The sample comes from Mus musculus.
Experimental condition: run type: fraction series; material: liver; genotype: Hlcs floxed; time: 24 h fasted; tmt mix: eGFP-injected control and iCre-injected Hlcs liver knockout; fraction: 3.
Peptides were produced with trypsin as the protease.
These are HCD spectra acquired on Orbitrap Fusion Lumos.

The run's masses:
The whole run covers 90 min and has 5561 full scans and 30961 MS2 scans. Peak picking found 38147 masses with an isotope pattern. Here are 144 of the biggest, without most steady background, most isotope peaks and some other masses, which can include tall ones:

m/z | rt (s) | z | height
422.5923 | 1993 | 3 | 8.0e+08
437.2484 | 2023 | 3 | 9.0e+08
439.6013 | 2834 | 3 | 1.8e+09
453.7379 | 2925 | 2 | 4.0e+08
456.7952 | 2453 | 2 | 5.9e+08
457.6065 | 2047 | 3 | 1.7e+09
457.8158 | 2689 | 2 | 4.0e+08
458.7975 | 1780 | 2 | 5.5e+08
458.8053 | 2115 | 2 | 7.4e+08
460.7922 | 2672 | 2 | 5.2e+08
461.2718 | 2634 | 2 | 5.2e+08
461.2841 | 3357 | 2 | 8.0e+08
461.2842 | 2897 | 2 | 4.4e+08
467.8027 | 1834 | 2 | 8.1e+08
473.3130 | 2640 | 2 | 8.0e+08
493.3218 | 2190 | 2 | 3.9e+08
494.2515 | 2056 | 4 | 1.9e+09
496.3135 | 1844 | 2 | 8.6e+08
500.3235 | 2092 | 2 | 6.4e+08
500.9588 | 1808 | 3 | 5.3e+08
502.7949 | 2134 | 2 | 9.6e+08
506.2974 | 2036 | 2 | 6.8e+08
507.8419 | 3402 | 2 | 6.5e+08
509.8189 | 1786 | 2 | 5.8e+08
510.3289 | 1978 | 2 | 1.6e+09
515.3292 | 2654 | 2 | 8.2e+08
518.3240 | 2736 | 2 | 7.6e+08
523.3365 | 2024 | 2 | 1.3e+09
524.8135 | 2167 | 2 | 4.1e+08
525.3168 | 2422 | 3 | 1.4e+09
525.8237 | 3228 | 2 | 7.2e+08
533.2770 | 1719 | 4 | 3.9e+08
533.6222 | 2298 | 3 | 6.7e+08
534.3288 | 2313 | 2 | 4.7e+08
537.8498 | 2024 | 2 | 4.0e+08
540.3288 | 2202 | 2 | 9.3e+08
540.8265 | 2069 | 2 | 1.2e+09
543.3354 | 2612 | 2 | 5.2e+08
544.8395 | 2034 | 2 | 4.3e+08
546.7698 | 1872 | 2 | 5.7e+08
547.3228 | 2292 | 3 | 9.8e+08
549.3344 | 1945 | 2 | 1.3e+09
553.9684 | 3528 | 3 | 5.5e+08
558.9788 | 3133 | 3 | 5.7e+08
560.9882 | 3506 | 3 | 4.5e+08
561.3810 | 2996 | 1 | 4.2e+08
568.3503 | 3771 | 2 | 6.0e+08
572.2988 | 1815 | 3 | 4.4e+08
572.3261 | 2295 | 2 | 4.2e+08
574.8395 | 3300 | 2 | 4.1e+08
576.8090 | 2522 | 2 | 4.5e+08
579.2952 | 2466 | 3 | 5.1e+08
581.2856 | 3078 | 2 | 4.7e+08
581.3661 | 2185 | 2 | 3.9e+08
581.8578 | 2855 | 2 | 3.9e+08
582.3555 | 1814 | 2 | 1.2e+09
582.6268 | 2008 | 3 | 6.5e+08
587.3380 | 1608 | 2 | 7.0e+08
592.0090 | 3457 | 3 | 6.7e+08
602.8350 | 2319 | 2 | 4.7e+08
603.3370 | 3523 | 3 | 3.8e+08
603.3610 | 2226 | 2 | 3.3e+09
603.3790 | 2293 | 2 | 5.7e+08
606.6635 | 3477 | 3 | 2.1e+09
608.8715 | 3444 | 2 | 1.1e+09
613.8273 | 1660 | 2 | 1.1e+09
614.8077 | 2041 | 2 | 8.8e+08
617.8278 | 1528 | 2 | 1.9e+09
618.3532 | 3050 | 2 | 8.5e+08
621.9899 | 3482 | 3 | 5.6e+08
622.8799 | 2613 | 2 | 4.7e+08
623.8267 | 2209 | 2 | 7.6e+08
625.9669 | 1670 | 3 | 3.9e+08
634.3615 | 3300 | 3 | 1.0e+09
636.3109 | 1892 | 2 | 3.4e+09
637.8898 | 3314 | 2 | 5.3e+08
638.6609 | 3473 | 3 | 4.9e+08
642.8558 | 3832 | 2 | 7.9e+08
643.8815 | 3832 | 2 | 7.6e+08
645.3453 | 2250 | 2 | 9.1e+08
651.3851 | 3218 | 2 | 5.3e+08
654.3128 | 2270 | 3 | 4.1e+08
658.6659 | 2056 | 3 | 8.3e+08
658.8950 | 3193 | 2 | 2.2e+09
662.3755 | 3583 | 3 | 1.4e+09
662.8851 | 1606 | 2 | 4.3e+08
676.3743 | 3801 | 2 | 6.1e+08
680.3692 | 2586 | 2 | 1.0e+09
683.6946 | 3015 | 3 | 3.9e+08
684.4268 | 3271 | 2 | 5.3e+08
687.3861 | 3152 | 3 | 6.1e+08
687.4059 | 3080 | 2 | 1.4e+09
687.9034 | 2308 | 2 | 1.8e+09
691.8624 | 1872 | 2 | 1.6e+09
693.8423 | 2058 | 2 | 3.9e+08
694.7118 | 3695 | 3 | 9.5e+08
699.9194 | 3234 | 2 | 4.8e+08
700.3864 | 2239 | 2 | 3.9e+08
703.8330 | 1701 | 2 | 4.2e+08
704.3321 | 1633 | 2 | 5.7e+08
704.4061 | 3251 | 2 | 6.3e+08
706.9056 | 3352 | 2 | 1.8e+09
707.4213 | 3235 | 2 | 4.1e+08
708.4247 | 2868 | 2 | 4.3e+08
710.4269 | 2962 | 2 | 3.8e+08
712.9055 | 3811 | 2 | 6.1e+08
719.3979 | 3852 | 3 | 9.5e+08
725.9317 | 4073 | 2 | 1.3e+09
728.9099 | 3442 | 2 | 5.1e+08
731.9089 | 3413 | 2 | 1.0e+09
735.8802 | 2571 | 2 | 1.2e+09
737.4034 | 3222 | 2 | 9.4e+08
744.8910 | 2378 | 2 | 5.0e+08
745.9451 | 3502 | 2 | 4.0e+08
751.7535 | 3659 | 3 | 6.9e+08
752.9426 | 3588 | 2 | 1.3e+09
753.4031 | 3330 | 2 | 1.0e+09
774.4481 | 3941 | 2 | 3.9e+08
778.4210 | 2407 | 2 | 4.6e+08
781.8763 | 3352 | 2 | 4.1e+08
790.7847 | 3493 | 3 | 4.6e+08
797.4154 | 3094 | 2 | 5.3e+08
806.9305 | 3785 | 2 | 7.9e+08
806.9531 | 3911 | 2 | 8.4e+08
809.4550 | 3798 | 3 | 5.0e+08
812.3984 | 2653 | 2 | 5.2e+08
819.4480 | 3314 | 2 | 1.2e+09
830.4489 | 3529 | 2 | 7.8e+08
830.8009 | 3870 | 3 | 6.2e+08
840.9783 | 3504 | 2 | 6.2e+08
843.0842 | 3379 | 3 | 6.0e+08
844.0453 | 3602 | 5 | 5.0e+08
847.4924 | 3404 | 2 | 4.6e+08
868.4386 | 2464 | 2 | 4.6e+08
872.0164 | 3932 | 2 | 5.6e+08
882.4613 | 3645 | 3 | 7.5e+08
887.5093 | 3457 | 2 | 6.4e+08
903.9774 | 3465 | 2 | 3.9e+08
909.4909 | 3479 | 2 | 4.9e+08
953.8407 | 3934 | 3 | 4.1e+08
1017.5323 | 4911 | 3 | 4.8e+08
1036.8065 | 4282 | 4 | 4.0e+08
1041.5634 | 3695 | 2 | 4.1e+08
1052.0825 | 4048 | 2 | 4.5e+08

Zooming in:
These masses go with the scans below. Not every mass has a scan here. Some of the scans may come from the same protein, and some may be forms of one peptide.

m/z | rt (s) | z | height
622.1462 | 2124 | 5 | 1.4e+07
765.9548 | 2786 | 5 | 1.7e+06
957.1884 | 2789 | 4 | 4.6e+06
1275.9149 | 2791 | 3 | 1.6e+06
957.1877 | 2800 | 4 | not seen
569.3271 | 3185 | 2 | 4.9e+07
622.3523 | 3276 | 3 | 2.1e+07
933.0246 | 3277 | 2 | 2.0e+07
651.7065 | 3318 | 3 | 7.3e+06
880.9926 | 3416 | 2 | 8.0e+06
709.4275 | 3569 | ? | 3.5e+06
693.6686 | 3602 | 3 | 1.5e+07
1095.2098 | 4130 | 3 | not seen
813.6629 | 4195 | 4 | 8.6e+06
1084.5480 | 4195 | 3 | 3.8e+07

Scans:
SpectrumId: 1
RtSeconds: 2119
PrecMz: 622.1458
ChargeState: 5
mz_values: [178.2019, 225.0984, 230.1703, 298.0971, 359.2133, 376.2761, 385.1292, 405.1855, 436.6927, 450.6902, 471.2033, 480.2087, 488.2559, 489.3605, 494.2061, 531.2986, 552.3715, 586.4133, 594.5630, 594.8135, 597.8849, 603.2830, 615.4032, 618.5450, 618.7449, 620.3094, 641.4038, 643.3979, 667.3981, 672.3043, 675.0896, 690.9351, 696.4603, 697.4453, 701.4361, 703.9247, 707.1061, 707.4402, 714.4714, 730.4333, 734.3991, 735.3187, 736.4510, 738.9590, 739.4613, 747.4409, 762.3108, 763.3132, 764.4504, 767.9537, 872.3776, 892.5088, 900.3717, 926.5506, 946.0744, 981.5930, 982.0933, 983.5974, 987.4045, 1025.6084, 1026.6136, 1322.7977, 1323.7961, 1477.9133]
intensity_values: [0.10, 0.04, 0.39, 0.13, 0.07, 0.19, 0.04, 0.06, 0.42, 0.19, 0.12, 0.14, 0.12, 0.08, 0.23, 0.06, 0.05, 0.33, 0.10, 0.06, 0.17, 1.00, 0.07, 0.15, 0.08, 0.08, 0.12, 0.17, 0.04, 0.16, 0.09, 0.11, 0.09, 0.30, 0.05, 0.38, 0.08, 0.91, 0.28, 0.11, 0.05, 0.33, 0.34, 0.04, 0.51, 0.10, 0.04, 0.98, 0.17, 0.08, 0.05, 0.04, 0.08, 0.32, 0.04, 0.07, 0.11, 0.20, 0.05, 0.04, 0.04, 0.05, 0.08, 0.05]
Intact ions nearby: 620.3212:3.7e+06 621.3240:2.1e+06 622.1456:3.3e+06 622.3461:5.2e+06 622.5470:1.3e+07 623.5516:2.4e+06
Fragment ions:
225.0984 → int(HS)
230.1703 → cleaved tag
298.0971 → int(C(cam)H)
359.2133 → b_1
376.2761 → y_1
385.1292 → int(C(cam)HS)
450.6902 → b_5++
488.2559 → b_2
489.3605 → y_2
494.2061 → b_6++
552.3715 → int(K(tmt)PP)
586.4133 → y_3
603.2830 → b_3
618.5450 → precursor-H2O^5
618.7449 → precursor-NH3^5
641.4038 → y_11+++
643.3979 → int(PTSK(tmt))
667.3981 → int(PK(tmt)PD)
675.0896 → y_12+++
690.9351 → y_8++
696.4603 → y_4-H2O
697.4453 → y_4-NH3
707.4402 → y_13+++
714.4714 → y_4
735.3187 → a_4
736.4510 → y_14+++
739.4613 → y_9++
763.3132 → b_4
764.4504 → int(PPK(tmt)PD)
872.3776 → a_5
892.5088 → int(PPK(tmt)PDQ)
900.3717 → b_5
926.5506 → y_6
987.4045 → b_6
1477.9133 → y_9
Leading candidate: (tmt)-EEDC(cam)HSPTSK(tmt)PPK(tmt)PDQPLK(tmt)
Est. probability: 99%
Could also be: nothing close

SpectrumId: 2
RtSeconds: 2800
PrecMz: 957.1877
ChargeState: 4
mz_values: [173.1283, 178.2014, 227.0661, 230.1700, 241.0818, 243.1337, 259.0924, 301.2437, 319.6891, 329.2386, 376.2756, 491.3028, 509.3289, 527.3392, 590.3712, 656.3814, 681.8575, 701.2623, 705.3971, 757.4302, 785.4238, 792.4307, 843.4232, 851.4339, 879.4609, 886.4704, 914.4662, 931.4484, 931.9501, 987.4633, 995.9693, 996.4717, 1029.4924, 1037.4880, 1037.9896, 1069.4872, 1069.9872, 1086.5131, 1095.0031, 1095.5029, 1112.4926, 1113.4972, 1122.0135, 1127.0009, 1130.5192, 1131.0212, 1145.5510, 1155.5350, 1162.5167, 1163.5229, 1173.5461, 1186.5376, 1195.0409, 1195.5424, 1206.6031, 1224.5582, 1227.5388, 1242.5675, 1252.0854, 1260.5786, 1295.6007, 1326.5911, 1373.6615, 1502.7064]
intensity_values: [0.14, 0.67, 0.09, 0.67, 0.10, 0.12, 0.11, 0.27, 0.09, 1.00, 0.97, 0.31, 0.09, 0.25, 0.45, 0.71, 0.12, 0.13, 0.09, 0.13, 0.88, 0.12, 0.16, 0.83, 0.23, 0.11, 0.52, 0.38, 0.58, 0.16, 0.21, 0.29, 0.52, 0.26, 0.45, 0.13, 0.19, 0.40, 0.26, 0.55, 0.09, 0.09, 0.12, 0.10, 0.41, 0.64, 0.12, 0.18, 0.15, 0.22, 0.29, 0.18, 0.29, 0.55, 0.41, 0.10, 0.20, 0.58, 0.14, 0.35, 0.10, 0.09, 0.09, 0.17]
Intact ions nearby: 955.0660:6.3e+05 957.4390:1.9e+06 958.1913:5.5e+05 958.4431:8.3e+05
Fragment ions:
230.1700 → cleaved tag
241.0818 → int(EE-H2O)
243.1337 → int(LE)
259.0924 → int(EE)
301.2437 → a_1
329.2386 → b_1
376.2756 → y_1
491.3028 → y_2
509.3289 → b_3-H2O
527.3392 → b_3
590.3712 → y_3
656.3814 → b_4
681.8575 → y_10++
701.2623 → int(PTEEED)
705.3971 → y_4
757.4302 → a_5
785.4238 → b_5
792.4307 → y_5
851.4339 → y_13++
879.4609 → y_6
886.4704 → a_6
914.4662 → b_6
931.4484 → y_14++
931.9501 → y_14++ iso1
987.4633 → y_15-NH3++
995.9693 → y_15++
996.4717 → y_15++ iso1
1029.4924 → b_7
1037.4880 → y_16-CH4SO++
1037.9896 → y_16-CH4SO++ iso1
1069.4872 → y_16++
1069.9872 → y_16++ iso1
1086.5131 → b_8
1095.0031 → y_17-CH4SO++
1095.5029 → y_17-CH4SO++ iso1
1127.0009 → y_17++
1130.5192 → y_18-CH4SO++
1131.0212 → y_18-CH4SO++ iso1
1145.5510 → a_9
1155.5350 → b_9-H2O
1162.5167 → y_18++
1173.5461 → b_9
1206.6031 → y_9
1242.5675 → b_10-H2O
1260.5786 → b_10
1373.6615 → b_11
1502.7064 → b_12
Leading candidate: (tmt)-VPTEEEDGSSLEADM(ox)EC(cam)PNQRPTESSDVDK(tmt)
Est. probability: 99%
Could also be: nothing close

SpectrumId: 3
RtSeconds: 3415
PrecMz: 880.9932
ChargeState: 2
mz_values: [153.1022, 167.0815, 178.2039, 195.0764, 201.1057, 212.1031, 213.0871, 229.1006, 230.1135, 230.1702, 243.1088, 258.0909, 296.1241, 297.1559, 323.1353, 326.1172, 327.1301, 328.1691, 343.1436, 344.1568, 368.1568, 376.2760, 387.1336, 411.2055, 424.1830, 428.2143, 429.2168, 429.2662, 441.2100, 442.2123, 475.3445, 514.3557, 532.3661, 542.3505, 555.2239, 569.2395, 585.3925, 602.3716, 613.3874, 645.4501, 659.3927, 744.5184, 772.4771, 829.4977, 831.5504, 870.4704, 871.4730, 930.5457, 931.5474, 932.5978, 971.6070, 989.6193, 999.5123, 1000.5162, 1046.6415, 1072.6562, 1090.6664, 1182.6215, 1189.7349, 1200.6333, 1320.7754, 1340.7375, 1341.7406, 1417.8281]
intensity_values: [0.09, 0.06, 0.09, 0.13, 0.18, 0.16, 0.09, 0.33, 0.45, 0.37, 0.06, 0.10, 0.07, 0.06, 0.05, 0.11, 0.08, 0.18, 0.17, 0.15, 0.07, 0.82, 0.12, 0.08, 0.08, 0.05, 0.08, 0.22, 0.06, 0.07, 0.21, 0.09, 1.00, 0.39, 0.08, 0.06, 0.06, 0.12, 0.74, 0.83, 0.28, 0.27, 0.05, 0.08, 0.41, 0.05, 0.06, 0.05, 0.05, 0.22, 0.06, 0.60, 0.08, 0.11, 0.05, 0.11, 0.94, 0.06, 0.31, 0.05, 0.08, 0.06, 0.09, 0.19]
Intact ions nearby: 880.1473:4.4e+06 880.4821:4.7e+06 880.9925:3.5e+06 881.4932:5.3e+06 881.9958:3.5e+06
Fragment ions:
201.1057 → int(PM-CO)
212.1031 → b_2-H2O
213.0871 → b_2-NH3
229.1006 → int(PM)
230.1135 → b_2
230.1702 → cleaved tag
243.1088 → int(QN)
327.1301 → b_3-NH3
328.1691 → int(PMV)
343.1436 → int(NPM)
344.1568 → b_3
376.2760 → y_1
424.1830 → b_4-NH3
429.2168 → int(PMVT)
441.2100 → b_4
442.2123 → int(NPMV)
475.3445 → y_2
514.3557 → y_3-H2O
532.3661 → y_3
555.2239 → b_5-NH3
645.4501 → y_4
744.5184 → y_5
831.5504 → y_6
932.5978 → y_7
971.6070 → y_8-H2O
989.6193 → y_8
1072.6562 → y_9-H2O
1090.6664 → y_9
1189.7349 → y_10
1320.7754 → y_11
1417.8281 → y_12
Leading candidate: TQNPMVTGTSVLGVK(tmt)
Est. probability: 99%
Could also be: nothing close

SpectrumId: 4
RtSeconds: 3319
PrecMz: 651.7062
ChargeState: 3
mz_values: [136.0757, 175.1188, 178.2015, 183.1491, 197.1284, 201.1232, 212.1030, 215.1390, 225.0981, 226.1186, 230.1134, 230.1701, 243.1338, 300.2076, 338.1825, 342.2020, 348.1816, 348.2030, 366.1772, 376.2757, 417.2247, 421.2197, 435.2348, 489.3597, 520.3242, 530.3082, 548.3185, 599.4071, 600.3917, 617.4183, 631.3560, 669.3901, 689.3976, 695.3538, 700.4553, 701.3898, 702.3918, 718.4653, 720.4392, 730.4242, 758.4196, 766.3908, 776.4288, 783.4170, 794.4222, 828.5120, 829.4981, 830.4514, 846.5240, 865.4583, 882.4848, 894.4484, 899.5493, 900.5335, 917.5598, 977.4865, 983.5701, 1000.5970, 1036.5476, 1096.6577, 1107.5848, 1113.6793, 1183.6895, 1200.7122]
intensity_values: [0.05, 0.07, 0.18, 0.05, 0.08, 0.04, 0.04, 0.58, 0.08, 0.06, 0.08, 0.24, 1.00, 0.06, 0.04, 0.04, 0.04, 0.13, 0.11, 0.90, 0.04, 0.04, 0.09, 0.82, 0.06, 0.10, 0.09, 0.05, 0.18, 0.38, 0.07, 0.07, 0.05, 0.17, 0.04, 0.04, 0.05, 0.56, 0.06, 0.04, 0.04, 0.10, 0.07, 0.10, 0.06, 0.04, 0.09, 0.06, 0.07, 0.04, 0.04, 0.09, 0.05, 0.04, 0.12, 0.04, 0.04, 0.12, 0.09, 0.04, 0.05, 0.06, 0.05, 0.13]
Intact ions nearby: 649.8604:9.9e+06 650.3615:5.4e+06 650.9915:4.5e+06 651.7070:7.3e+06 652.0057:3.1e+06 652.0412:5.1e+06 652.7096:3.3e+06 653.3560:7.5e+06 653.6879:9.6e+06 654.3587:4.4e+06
Fragment ions:
197.1284 → int(VP)
201.1232 → int(SL)
212.1030 → int(QT-H2O)
215.1390 → a_2
225.0981 → int(HS)
230.1134 → int(QT)
230.1701 → cleaved tag
243.1338 → b_2
338.1825 → int(LHS)
342.2020 → b_3
348.2030 → int(PLH)
376.2757 → y_1
435.2348 → int(PLHS)
489.3597 → y_2
548.3185 → int(PLHSL)
599.4071 → y_3-H2O
600.3917 → y_3-NH3
617.4183 → y_3
669.3901 → y_10-CH4SO++
689.3976 → b_6
695.3538 → int(PLHSLM(ox))
700.4553 → y_4-H2O
701.3898 → y_10++
718.4653 → y_4
758.4196 → b_7-H2O
776.4288 → b_7
828.5120 → y_5-H2O
829.4981 → y_5-NH3
846.5240 → y_5
899.5493 → y_6-H2O
900.5335 → y_6-NH3
917.5598 → y_6
1000.5970 → y_7-CH4SO
1036.5476 → b_9
1107.5848 → b_10
1113.6793 → y_8-CH4SO
1200.7122 → y_9-CH4SO
Leading candidate: IEVPLHSLM(ox)AQTQLK(tmt)
Est. probability: 99%
Could also be: nothing close

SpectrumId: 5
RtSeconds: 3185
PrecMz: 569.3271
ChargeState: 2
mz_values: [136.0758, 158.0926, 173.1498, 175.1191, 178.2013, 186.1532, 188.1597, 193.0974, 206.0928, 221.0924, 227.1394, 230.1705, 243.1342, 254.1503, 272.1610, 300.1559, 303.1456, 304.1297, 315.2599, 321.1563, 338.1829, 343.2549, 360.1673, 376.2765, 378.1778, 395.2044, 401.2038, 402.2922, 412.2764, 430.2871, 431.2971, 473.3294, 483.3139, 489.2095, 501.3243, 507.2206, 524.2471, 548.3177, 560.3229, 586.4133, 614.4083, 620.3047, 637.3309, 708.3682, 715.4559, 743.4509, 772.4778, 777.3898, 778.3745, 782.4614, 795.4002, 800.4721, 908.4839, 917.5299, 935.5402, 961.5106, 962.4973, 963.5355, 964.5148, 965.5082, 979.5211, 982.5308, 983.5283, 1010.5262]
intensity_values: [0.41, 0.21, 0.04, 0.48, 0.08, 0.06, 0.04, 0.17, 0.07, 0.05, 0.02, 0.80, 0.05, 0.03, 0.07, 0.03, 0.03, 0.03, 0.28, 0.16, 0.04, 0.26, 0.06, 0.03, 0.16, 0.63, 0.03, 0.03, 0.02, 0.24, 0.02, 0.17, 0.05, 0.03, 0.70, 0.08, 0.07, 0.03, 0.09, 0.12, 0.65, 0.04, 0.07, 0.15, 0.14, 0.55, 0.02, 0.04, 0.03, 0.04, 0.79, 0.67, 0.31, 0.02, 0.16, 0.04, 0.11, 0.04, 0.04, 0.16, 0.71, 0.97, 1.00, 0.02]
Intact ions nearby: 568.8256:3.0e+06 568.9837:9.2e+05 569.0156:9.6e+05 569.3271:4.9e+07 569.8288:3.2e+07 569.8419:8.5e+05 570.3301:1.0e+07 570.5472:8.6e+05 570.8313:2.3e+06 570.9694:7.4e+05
Fragment ions:
136.0758 → Imm-Y
158.0926 → y_1-NH3
175.1191 → y_1
193.0974 → int(GY-CO)
221.0924 → int(GY)
230.1705 → cleaved tag
243.1342 → int(LE)
254.1503 → int(SAL-H2O)
272.1610 → int(SAL)
300.1559 → int(LEG)
315.2599 → a_1
321.1563 → y_2-NH3
338.1829 → y_2
343.2549 → b_1
378.1778 → y_3-NH3
395.2044 → y_3
401.2038 → int(SALE)
402.2922 → a_2
412.2764 → b_2-H2O
430.2871 → b_2
473.3294 → a_3
483.3139 → b_3-H2O
501.3243 → b_3
507.2206 → y_4-NH3
524.2471 → y_4
560.3229 → precursor-H2O++
586.4133 → a_4
614.4083 → b_4
620.3047 → y_5-NH3
637.3309 → y_5
708.3682 → y_6
715.4559 → a_5
743.4509 → b_5
772.4778 → a_6
777.3898 → y_7-H2O
778.3745 → y_7-NH3
782.4614 → b_6-H2O
795.4002 → y_7
800.4721 → b_6
935.5402 → a_7
963.5355 → b_7
Leading candidate: (tmt)-ISALEGYR
Est. probability: 99%
Could also be: nothing close

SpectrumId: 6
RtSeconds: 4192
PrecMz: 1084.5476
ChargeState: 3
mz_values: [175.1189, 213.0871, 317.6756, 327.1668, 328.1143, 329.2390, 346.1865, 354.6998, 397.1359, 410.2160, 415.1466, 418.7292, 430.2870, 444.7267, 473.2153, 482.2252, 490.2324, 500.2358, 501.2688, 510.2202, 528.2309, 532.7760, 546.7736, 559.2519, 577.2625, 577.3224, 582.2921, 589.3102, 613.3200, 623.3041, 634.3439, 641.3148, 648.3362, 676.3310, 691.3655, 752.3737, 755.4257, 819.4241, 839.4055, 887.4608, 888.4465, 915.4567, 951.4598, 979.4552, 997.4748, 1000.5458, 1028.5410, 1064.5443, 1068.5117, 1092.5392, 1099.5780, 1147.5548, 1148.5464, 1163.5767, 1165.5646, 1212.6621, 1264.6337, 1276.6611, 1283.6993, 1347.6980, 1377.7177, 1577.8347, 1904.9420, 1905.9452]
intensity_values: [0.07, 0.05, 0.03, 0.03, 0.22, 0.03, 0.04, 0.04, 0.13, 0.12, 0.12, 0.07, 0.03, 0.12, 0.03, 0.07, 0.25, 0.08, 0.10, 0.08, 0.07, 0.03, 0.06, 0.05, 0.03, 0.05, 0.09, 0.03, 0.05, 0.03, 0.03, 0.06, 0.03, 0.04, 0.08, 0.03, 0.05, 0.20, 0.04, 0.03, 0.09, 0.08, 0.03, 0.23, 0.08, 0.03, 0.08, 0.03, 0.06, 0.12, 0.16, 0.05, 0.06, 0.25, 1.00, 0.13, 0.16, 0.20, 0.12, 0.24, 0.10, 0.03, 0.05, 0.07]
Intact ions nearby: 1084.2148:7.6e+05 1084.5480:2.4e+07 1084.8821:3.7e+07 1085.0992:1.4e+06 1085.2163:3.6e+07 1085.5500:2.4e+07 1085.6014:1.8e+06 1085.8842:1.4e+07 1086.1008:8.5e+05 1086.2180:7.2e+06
Fragment ions:
175.1189 → y_1
213.0871 → int(PD)
327.1668 → int(PAGT)
328.1143 → int(PDD)
329.2390 → b_1
415.1466 → int(PDDS)
430.2870 → b_2
473.2153 → y_3-NH3
528.2309 → int(PDDSL)
577.2625 → int(PAGTSY)
577.3224 → b_3
589.3102 → y_4
634.3439 → b_4
641.3148 → int(PDDSLL)
691.3655 → b_5
752.3737 → y_5
755.4257 → b_6-CH4SO
819.4241 → b_6
839.4055 → y_6
915.4567 → b_7-CH4SO
951.4598 → a_7
979.4552 → b_7
997.4748 → y_8
1028.5410 → b_8-CH4SO
1064.5443 → a_8
1068.5117 → y_9
1092.5392 → b_8
1099.5780 → b_9-CH4SO
1147.5548 → y_10-H2O
1148.5464 → y_10-NH3
1163.5767 → b_9
1165.5646 → y_10
1212.6621 → b_10-CH4SO
1264.6337 → y_11
1276.6611 → b_10
1283.6993 → b_11-CH4SO
1347.6980 → b_11
1377.7177 → y_12
1577.8347 → y_14
1904.9420 → y_17
1905.9452 → y_17 iso1
Leading candidate: (tmt)-VTM(ox)GGQC(cam)IALAPDDSLLVPAGTSYVWER
Est. probability: 99%
Could also be: nothing close

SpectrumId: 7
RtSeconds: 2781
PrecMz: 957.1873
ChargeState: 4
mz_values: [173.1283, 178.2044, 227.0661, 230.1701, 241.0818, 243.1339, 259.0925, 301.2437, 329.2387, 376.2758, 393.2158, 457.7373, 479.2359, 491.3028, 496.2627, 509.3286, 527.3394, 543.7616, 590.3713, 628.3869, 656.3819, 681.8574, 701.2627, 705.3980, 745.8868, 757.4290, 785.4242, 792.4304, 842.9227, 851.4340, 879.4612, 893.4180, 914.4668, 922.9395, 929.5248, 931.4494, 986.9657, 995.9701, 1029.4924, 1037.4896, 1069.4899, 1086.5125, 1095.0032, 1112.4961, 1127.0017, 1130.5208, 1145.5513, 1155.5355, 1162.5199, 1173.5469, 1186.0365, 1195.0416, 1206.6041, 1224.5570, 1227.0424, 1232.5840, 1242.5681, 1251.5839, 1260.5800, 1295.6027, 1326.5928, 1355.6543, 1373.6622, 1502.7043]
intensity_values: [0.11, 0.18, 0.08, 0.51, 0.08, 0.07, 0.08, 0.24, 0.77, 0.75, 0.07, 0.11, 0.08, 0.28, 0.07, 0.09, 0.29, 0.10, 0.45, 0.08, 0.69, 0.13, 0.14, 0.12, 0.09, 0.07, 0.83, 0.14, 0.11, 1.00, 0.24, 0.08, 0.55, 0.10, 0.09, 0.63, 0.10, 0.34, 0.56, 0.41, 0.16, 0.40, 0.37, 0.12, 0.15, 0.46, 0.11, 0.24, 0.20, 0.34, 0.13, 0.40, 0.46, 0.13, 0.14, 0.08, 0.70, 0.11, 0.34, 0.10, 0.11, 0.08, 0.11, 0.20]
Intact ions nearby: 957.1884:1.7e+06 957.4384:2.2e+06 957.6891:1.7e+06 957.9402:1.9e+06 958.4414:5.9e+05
The same precursor as scan 2 and at about the same time. The peaks in common include scan 2's y_9, y_10++, y_13++, y_14++, y_15++, y_16++, y_17++ and y_18++.
Fragment ions:
230.1701 → cleaved tag
241.0818 → int(EE-H2O)
243.1339 → int(LE)
259.0925 → int(EE)
301.2437 → a_1
329.2387 → b_1
376.2758 → y_1
491.3028 → y_2
496.2627 → int(PNQR)
509.3286 → b_3-H2O
527.3394 → b_3
590.3713 → y_3
628.3869 → a_4
656.3819 → b_4
681.8574 → y_10++
701.2627 → int(PTEEED)
705.3980 → y_4
745.8868 → y_11++
757.4290 → a_5
785.4242 → b_5
792.4304 → y_5
842.9227 → y_13-NH3++
851.4340 → y_13++
879.4612 → y_6
914.4668 → b_6
922.9395 → y_14-NH3++
931.4494 → y_14++
986.9657 → y_15-H2O++
995.9701 → y_15++
1029.4924 → b_7
1037.4896 → y_16-CH4SO++
1069.4899 → y_16++
1086.5125 → b_8
1095.0032 → y_17-CH4SO++
1127.0017 → y_17++
1130.5208 → y_18-CH4SO++
1145.5513 → a_9
1155.5355 → b_9-H2O
1162.5199 → y_18++
1173.5469 → b_9
1195.0416 → y_19-CH4SO++
1206.6041 → y_9
1227.0424 → y_19++
1232.5840 → a_10
1242.5681 → b_10-H2O
1260.5800 → b_10
1355.6543 → b_11-H2O
1373.6622 → b_11
1502.7043 → b_12
Leading candidate: (tmt)-VPTEEEDGSSLEADM(ox)EC(cam)PNQRPTESSDVDK(tmt)
Est. probability: 99%
Could also be: nothing close

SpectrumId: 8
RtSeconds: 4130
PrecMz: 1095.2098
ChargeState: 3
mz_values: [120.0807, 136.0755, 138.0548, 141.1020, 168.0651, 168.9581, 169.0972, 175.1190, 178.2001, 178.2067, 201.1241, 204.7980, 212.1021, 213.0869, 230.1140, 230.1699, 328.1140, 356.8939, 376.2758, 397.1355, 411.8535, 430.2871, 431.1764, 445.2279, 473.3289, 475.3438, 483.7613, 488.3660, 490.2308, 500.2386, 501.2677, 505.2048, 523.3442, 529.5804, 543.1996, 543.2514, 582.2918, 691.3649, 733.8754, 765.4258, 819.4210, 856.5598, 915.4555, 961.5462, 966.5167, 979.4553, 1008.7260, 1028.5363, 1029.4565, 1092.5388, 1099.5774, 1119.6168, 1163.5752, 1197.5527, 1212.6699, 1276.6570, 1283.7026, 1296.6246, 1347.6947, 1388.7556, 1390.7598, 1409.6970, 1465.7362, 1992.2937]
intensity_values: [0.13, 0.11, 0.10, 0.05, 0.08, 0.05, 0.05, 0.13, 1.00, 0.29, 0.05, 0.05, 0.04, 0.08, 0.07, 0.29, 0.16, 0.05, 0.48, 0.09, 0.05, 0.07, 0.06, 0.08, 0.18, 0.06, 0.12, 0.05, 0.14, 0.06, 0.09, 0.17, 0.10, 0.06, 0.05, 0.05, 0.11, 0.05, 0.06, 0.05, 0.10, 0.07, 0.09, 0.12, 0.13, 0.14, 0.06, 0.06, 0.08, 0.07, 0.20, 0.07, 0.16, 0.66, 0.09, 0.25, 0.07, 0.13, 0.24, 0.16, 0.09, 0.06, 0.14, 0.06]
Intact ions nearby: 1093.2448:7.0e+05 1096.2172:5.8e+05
Fragment ions:
136.0755 → Imm-Y
175.1190 → y_1
212.1021 → int(AGT-H2O)
230.1140 → int(AGT)
230.1699 → cleaved tag
328.1140 → int(PDD)
430.2871 → b_2
431.1764 → int(DDSL)
505.2048 → y_3-NH3
691.3649 → b_5
819.4210 → b_6
915.4555 → b_7-CH4SO
979.4553 → b_7
1028.5363 → b_8-CH4SO
1029.4565 → y_8
1092.5388 → b_8
1099.5774 → b_9-CH4SO
1163.5752 → b_9
1197.5527 → y_10
1276.6570 → b_10
1283.7026 → b_11-CH4SO
1296.6246 → y_11
1347.6947 → b_11
1409.6970 → y_12
Leading candidate: (tmt)-VTM(ox)GGQC(cam)IALAPDDSLLVPAGTSYVW(diox)ER
Est. probability: 40%
Could also be: something else (confidence 60%)

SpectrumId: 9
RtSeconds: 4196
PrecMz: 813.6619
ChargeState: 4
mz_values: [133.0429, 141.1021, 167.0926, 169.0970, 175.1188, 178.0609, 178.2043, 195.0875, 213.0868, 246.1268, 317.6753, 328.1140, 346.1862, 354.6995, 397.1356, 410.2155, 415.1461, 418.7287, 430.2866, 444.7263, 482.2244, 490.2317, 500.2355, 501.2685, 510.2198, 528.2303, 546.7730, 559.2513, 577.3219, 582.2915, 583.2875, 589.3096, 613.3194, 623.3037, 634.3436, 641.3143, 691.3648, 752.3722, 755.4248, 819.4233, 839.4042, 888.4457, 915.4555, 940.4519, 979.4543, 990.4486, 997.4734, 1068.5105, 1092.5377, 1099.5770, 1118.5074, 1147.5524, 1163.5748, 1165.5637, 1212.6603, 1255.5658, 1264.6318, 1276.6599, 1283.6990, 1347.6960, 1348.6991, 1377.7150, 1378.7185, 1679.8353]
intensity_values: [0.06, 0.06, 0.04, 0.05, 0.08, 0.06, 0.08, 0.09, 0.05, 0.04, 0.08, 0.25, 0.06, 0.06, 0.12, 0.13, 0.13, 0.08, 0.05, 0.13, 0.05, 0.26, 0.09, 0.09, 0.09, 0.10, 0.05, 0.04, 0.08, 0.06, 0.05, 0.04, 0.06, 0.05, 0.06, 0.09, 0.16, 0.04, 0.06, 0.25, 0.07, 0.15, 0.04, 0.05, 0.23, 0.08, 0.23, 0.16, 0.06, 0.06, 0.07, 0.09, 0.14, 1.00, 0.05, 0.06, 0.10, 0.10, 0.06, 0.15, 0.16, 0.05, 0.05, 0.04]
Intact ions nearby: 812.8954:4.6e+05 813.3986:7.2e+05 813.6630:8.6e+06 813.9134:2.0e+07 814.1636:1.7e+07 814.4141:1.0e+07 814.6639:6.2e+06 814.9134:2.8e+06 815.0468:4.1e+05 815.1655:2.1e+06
Same neutral mass as scan 6, in a different charge state and at about the same time. Recurring here: scan 6's y_4, y_5, y_6, y_8, y_9, y_10, y_11 and y_12.
Fragment ions:
133.0429 → Imm-C(cam)
141.1021 → int(AP-CO)
169.0970 → int(AP)
175.1188 → y_1
213.0868 → int(PD)
328.1140 → int(PDD)
415.1461 → int(PDDS)
430.2866 → b_2
528.2303 → int(PDDSL)
577.3219 → b_3
583.2875 → y_10++
589.3096 → y_4
634.3436 → b_4
641.3143 → int(PDDSLL)
691.3648 → b_5
752.3722 → y_5
755.4248 → b_6-CH4SO
819.4233 → b_6
839.4042 → y_6
915.4555 → b_7-CH4SO
940.4519 → y_7
979.4543 → b_7
997.4734 → y_8
1068.5105 → y_9
1092.5377 → b_8
1099.5770 → b_9-CH4SO
1147.5524 → y_10-H2O
1163.5748 → b_9
1165.5637 → y_10
1212.6603 → b_10-CH4SO
1264.6318 → y_11
1276.6599 → b_10
1283.6990 → b_11-CH4SO
1347.6960 → b_11
1348.6991 → b_11 iso1
1377.7150 → y_12
1378.7185 → y_12 iso1
Leading candidate: (tmt)-VTM(ox)GGQC(cam)IALAPDDSLLVPAGTSYVWER
Est. probability: 99%
Could also be: nothing close

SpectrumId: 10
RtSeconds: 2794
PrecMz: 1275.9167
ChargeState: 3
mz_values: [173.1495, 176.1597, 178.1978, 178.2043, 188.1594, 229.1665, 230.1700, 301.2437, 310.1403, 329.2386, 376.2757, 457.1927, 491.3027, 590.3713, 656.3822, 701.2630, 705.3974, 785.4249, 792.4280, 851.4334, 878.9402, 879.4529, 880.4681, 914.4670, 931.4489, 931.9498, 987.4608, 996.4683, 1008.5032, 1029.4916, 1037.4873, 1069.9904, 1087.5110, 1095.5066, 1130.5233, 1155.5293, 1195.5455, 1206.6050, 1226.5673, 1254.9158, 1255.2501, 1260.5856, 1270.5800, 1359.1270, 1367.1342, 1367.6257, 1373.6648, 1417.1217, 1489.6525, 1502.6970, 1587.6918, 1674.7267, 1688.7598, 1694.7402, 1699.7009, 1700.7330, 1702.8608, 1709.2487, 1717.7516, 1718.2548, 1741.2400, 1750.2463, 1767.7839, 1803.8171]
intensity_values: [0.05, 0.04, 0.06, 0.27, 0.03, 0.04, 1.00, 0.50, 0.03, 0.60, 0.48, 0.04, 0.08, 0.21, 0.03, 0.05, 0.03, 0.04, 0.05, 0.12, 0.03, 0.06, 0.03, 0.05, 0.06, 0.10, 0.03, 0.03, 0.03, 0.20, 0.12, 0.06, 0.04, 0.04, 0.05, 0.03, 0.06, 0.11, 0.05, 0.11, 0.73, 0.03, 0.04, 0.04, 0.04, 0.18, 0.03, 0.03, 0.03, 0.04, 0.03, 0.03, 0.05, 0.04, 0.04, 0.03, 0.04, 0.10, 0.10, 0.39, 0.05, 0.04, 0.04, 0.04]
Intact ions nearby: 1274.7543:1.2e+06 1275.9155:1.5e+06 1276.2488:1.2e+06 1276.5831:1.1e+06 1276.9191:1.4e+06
Same neutral mass as scan 2, in a different charge state and at about the same time. Recurring here: scan 2's y_1, y_2, y_3, y_4, y_5, y_9, y_13++ and y_14++.
Fragment ions:
230.1700 → cleaved tag
301.2437 → a_1
329.2386 → b_1
376.2757 → y_1
457.1927 → int(PTEE)
491.3027 → y_2
590.3713 → y_3
656.3822 → b_4
701.2630 → int(PTEEED)
705.3974 → y_4
785.4249 → b_5
792.4280 → y_5
851.4334 → y_13++
914.4670 → b_6
931.4489 → y_14++
931.9498 → y_14++ iso1
987.4608 → y_15-NH3++
1008.5032 → y_7
1029.4916 → b_7
1155.5293 → b_9-H2O
1206.6050 → y_9
1260.5856 → b_10
1373.6648 → b_11
1502.6970 → b_12
1688.7598 → b_14
1700.7330 → y_28++
Leading candidate: (tmt)-VPTEEEDGSSLEADM(ox)EC(cam)PNQRPTESSDVDK(tmt)
Est. probability: 99%
Could also be: nothing close

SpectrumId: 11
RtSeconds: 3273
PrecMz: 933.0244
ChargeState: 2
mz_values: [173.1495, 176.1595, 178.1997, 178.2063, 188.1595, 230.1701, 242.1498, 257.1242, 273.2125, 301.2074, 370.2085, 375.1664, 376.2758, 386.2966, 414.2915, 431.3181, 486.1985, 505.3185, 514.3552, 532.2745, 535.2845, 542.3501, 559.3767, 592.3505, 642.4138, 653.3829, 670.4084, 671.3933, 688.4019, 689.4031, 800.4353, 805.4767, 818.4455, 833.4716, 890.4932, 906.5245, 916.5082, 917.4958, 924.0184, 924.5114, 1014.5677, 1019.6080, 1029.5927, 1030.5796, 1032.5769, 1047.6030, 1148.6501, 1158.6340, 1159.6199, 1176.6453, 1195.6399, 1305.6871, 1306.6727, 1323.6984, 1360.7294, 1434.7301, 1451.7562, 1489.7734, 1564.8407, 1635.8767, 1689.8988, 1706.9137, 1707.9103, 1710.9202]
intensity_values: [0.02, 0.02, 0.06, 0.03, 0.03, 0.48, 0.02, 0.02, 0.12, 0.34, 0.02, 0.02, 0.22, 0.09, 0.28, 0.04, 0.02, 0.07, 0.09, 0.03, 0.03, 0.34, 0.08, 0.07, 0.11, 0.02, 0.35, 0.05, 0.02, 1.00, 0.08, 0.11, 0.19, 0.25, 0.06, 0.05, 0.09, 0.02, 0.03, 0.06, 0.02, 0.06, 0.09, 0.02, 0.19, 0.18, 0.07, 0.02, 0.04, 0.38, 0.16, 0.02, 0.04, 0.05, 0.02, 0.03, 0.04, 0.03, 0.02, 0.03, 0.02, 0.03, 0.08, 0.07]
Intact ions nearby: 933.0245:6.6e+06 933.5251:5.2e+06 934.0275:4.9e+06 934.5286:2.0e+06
Fragment ions:
230.1701 → cleaved tag
242.1498 → int(LQ)
257.1242 → int(QQ)
273.2125 → a_1
301.2074 → b_1
370.2085 → int(LQQ)
376.2758 → y_1
386.2966 → a_2
414.2915 → b_2
505.3185 → y_2
514.3552 → a_3
542.3501 → b_3
592.3505 → y_3
642.4138 → a_4
653.3829 → b_4-NH3
670.4084 → b_4
671.3933 → y_4-H2O
689.4031 → y_4
800.4353 → y_5-H2O
805.4767 → a_5
818.4455 → y_5
833.4716 → b_5
916.5082 → b_6-H2O
917.4958 → b_6-NH3
924.0184 → precursor-H2O++
924.5114 → precursor-NH3++
1014.5677 → y_7-H2O
1019.6080 → a_7
1029.5927 → b_7-H2O
1030.5796 → b_7-NH3
1032.5769 → y_7
1047.6030 → b_7
1148.6501 → a_8
1158.6340 → b_8-H2O
1159.6199 → b_8-NH3
1176.6453 → b_8
1195.6399 → y_8
1305.6871 → y_9-H2O
1306.6727 → y_9-NH3
1323.6984 → y_9
1360.7294 → b_10
1434.7301 → y_10-NH3
1451.7562 → y_10
1489.7734 → b_11
1564.8407 → y_11
Leading candidate: (tmt)-ALQQYTLEPSEK(tmt)
Est. probability: 99%
Could also be: nothing close

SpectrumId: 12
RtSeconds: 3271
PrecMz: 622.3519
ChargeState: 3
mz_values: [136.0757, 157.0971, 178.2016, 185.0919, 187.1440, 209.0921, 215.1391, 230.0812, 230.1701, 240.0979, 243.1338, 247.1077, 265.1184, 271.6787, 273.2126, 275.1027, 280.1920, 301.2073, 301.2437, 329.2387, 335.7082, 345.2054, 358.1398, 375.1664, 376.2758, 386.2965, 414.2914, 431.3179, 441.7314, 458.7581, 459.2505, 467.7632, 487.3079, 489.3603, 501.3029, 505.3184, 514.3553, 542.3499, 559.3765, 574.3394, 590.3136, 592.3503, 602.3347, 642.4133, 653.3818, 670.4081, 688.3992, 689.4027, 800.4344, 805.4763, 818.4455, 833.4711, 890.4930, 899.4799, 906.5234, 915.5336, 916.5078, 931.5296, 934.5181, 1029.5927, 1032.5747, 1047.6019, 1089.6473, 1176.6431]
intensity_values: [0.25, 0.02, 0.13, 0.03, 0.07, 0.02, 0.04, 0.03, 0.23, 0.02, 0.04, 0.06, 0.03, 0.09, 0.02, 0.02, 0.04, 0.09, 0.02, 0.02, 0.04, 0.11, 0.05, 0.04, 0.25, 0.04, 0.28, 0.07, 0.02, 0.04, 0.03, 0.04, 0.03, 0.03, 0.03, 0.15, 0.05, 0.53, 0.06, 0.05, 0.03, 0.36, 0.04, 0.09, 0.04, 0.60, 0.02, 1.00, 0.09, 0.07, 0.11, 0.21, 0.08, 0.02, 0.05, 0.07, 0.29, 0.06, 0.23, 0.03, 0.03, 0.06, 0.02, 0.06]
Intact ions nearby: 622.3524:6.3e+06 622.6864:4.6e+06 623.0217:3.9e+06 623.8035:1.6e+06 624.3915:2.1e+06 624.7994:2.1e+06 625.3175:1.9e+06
The same neutral mass as scan 11, in a different charge state and at about the same time. The peaks in common include that scan's b_7, b_8, y_1, y_2, y_3, y_4, y_5 and y_7.
Fragment ions:
136.0757 → Imm-Y
157.0971 → int(PS-CO)
185.0919 → int(PS)
187.1440 → int(TL-CO)
215.1391 → int(TL)
230.1701 → cleaved tag
243.1338 → int(LE)
247.1077 → int(YT-H2O)
265.1184 → int(YT)
273.2126 → a_1
301.2073 → b_1
345.2054 → y_4++
376.2758 → y_1
386.2965 → a_2
414.2914 → b_2
487.3079 → y_2-H2O
505.3184 → y_2
514.3553 → a_3
542.3499 → b_3
574.3394 → y_3-H2O
592.3503 → y_3
642.4133 → a_4
653.3818 → b_4-NH3
670.4081 → b_4
689.4027 → y_4
800.4344 → y_5-H2O
805.4763 → a_5
818.4455 → y_5
833.4711 → b_5
906.5234 → a_6
916.5078 → b_6-H2O
931.5296 → y_6
934.5181 → b_6
1029.5927 → b_7-H2O
1032.5747 → y_7
1047.6019 → b_7
1176.6431 → b_8
Leading candidate: (tmt)-ALQQYTLEPSEK(tmt)
Est. probability: 99%
Could also be: nothing close

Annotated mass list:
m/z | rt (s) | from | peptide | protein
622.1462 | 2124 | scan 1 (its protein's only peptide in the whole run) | (tmt)-EEDC(cam)HSPTSK(tmt)PPK(tmt)PDQPLK(tmt) | Eif4b (rests on one peptide)
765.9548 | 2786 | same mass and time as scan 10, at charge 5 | (tmt)-VPTEEEDGSSLEADM(ox)EC(cam)PNQRPTESSDVDK(tmt) | Hsph1
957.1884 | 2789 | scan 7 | (tmt)-VPTEEEDGSSLEADM(ox)EC(cam)PNQRPTESSDVDK(tmt) | Hsph1
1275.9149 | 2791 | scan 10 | (tmt)-VPTEEEDGSSLEADM(ox)EC(cam)PNQRPTESSDVDK(tmt) | Hsph1
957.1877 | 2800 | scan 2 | (tmt)-VPTEEEDGSSLEADM(ox)EC(cam)PNQRPTESSDVDK(tmt) | Hsph1
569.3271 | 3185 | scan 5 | (tmt)-ISALEGYR | Nars1
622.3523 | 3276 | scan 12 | (tmt)-ALQQYTLEPSEK(tmt) | Copg1
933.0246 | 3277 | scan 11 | (tmt)-ALQQYTLEPSEK(tmt) | Copg1
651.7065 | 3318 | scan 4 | IEVPLHSLM(ox)AQTQLK(tmt) | Hsph1
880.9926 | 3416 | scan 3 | TQNPMVTGTSVLGVK(tmt) | Psmb4
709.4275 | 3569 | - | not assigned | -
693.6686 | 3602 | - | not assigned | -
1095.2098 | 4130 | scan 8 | (tmt)-VTM(ox)GGQC(cam)IALAPDDSLLVPAGTSYVW(diox)ER (only a guess) | Haao, if the peptide is right
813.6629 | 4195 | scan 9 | (tmt)-VTM(ox)GGQC(cam)IALAPDDSLLVPAGTSYVWER | Haao
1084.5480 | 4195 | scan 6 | (tmt)-VTM(ox)GGQC(cam)IALAPDDSLLVPAGTSYVWER | Haao

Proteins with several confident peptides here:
- Scans 2, 4, 7 and 10: 2 peptides of Heat shock protein 105 kDa (Hsph1, Q61699). These scans cover residues 317-331 and 501-530 of its 858 residues.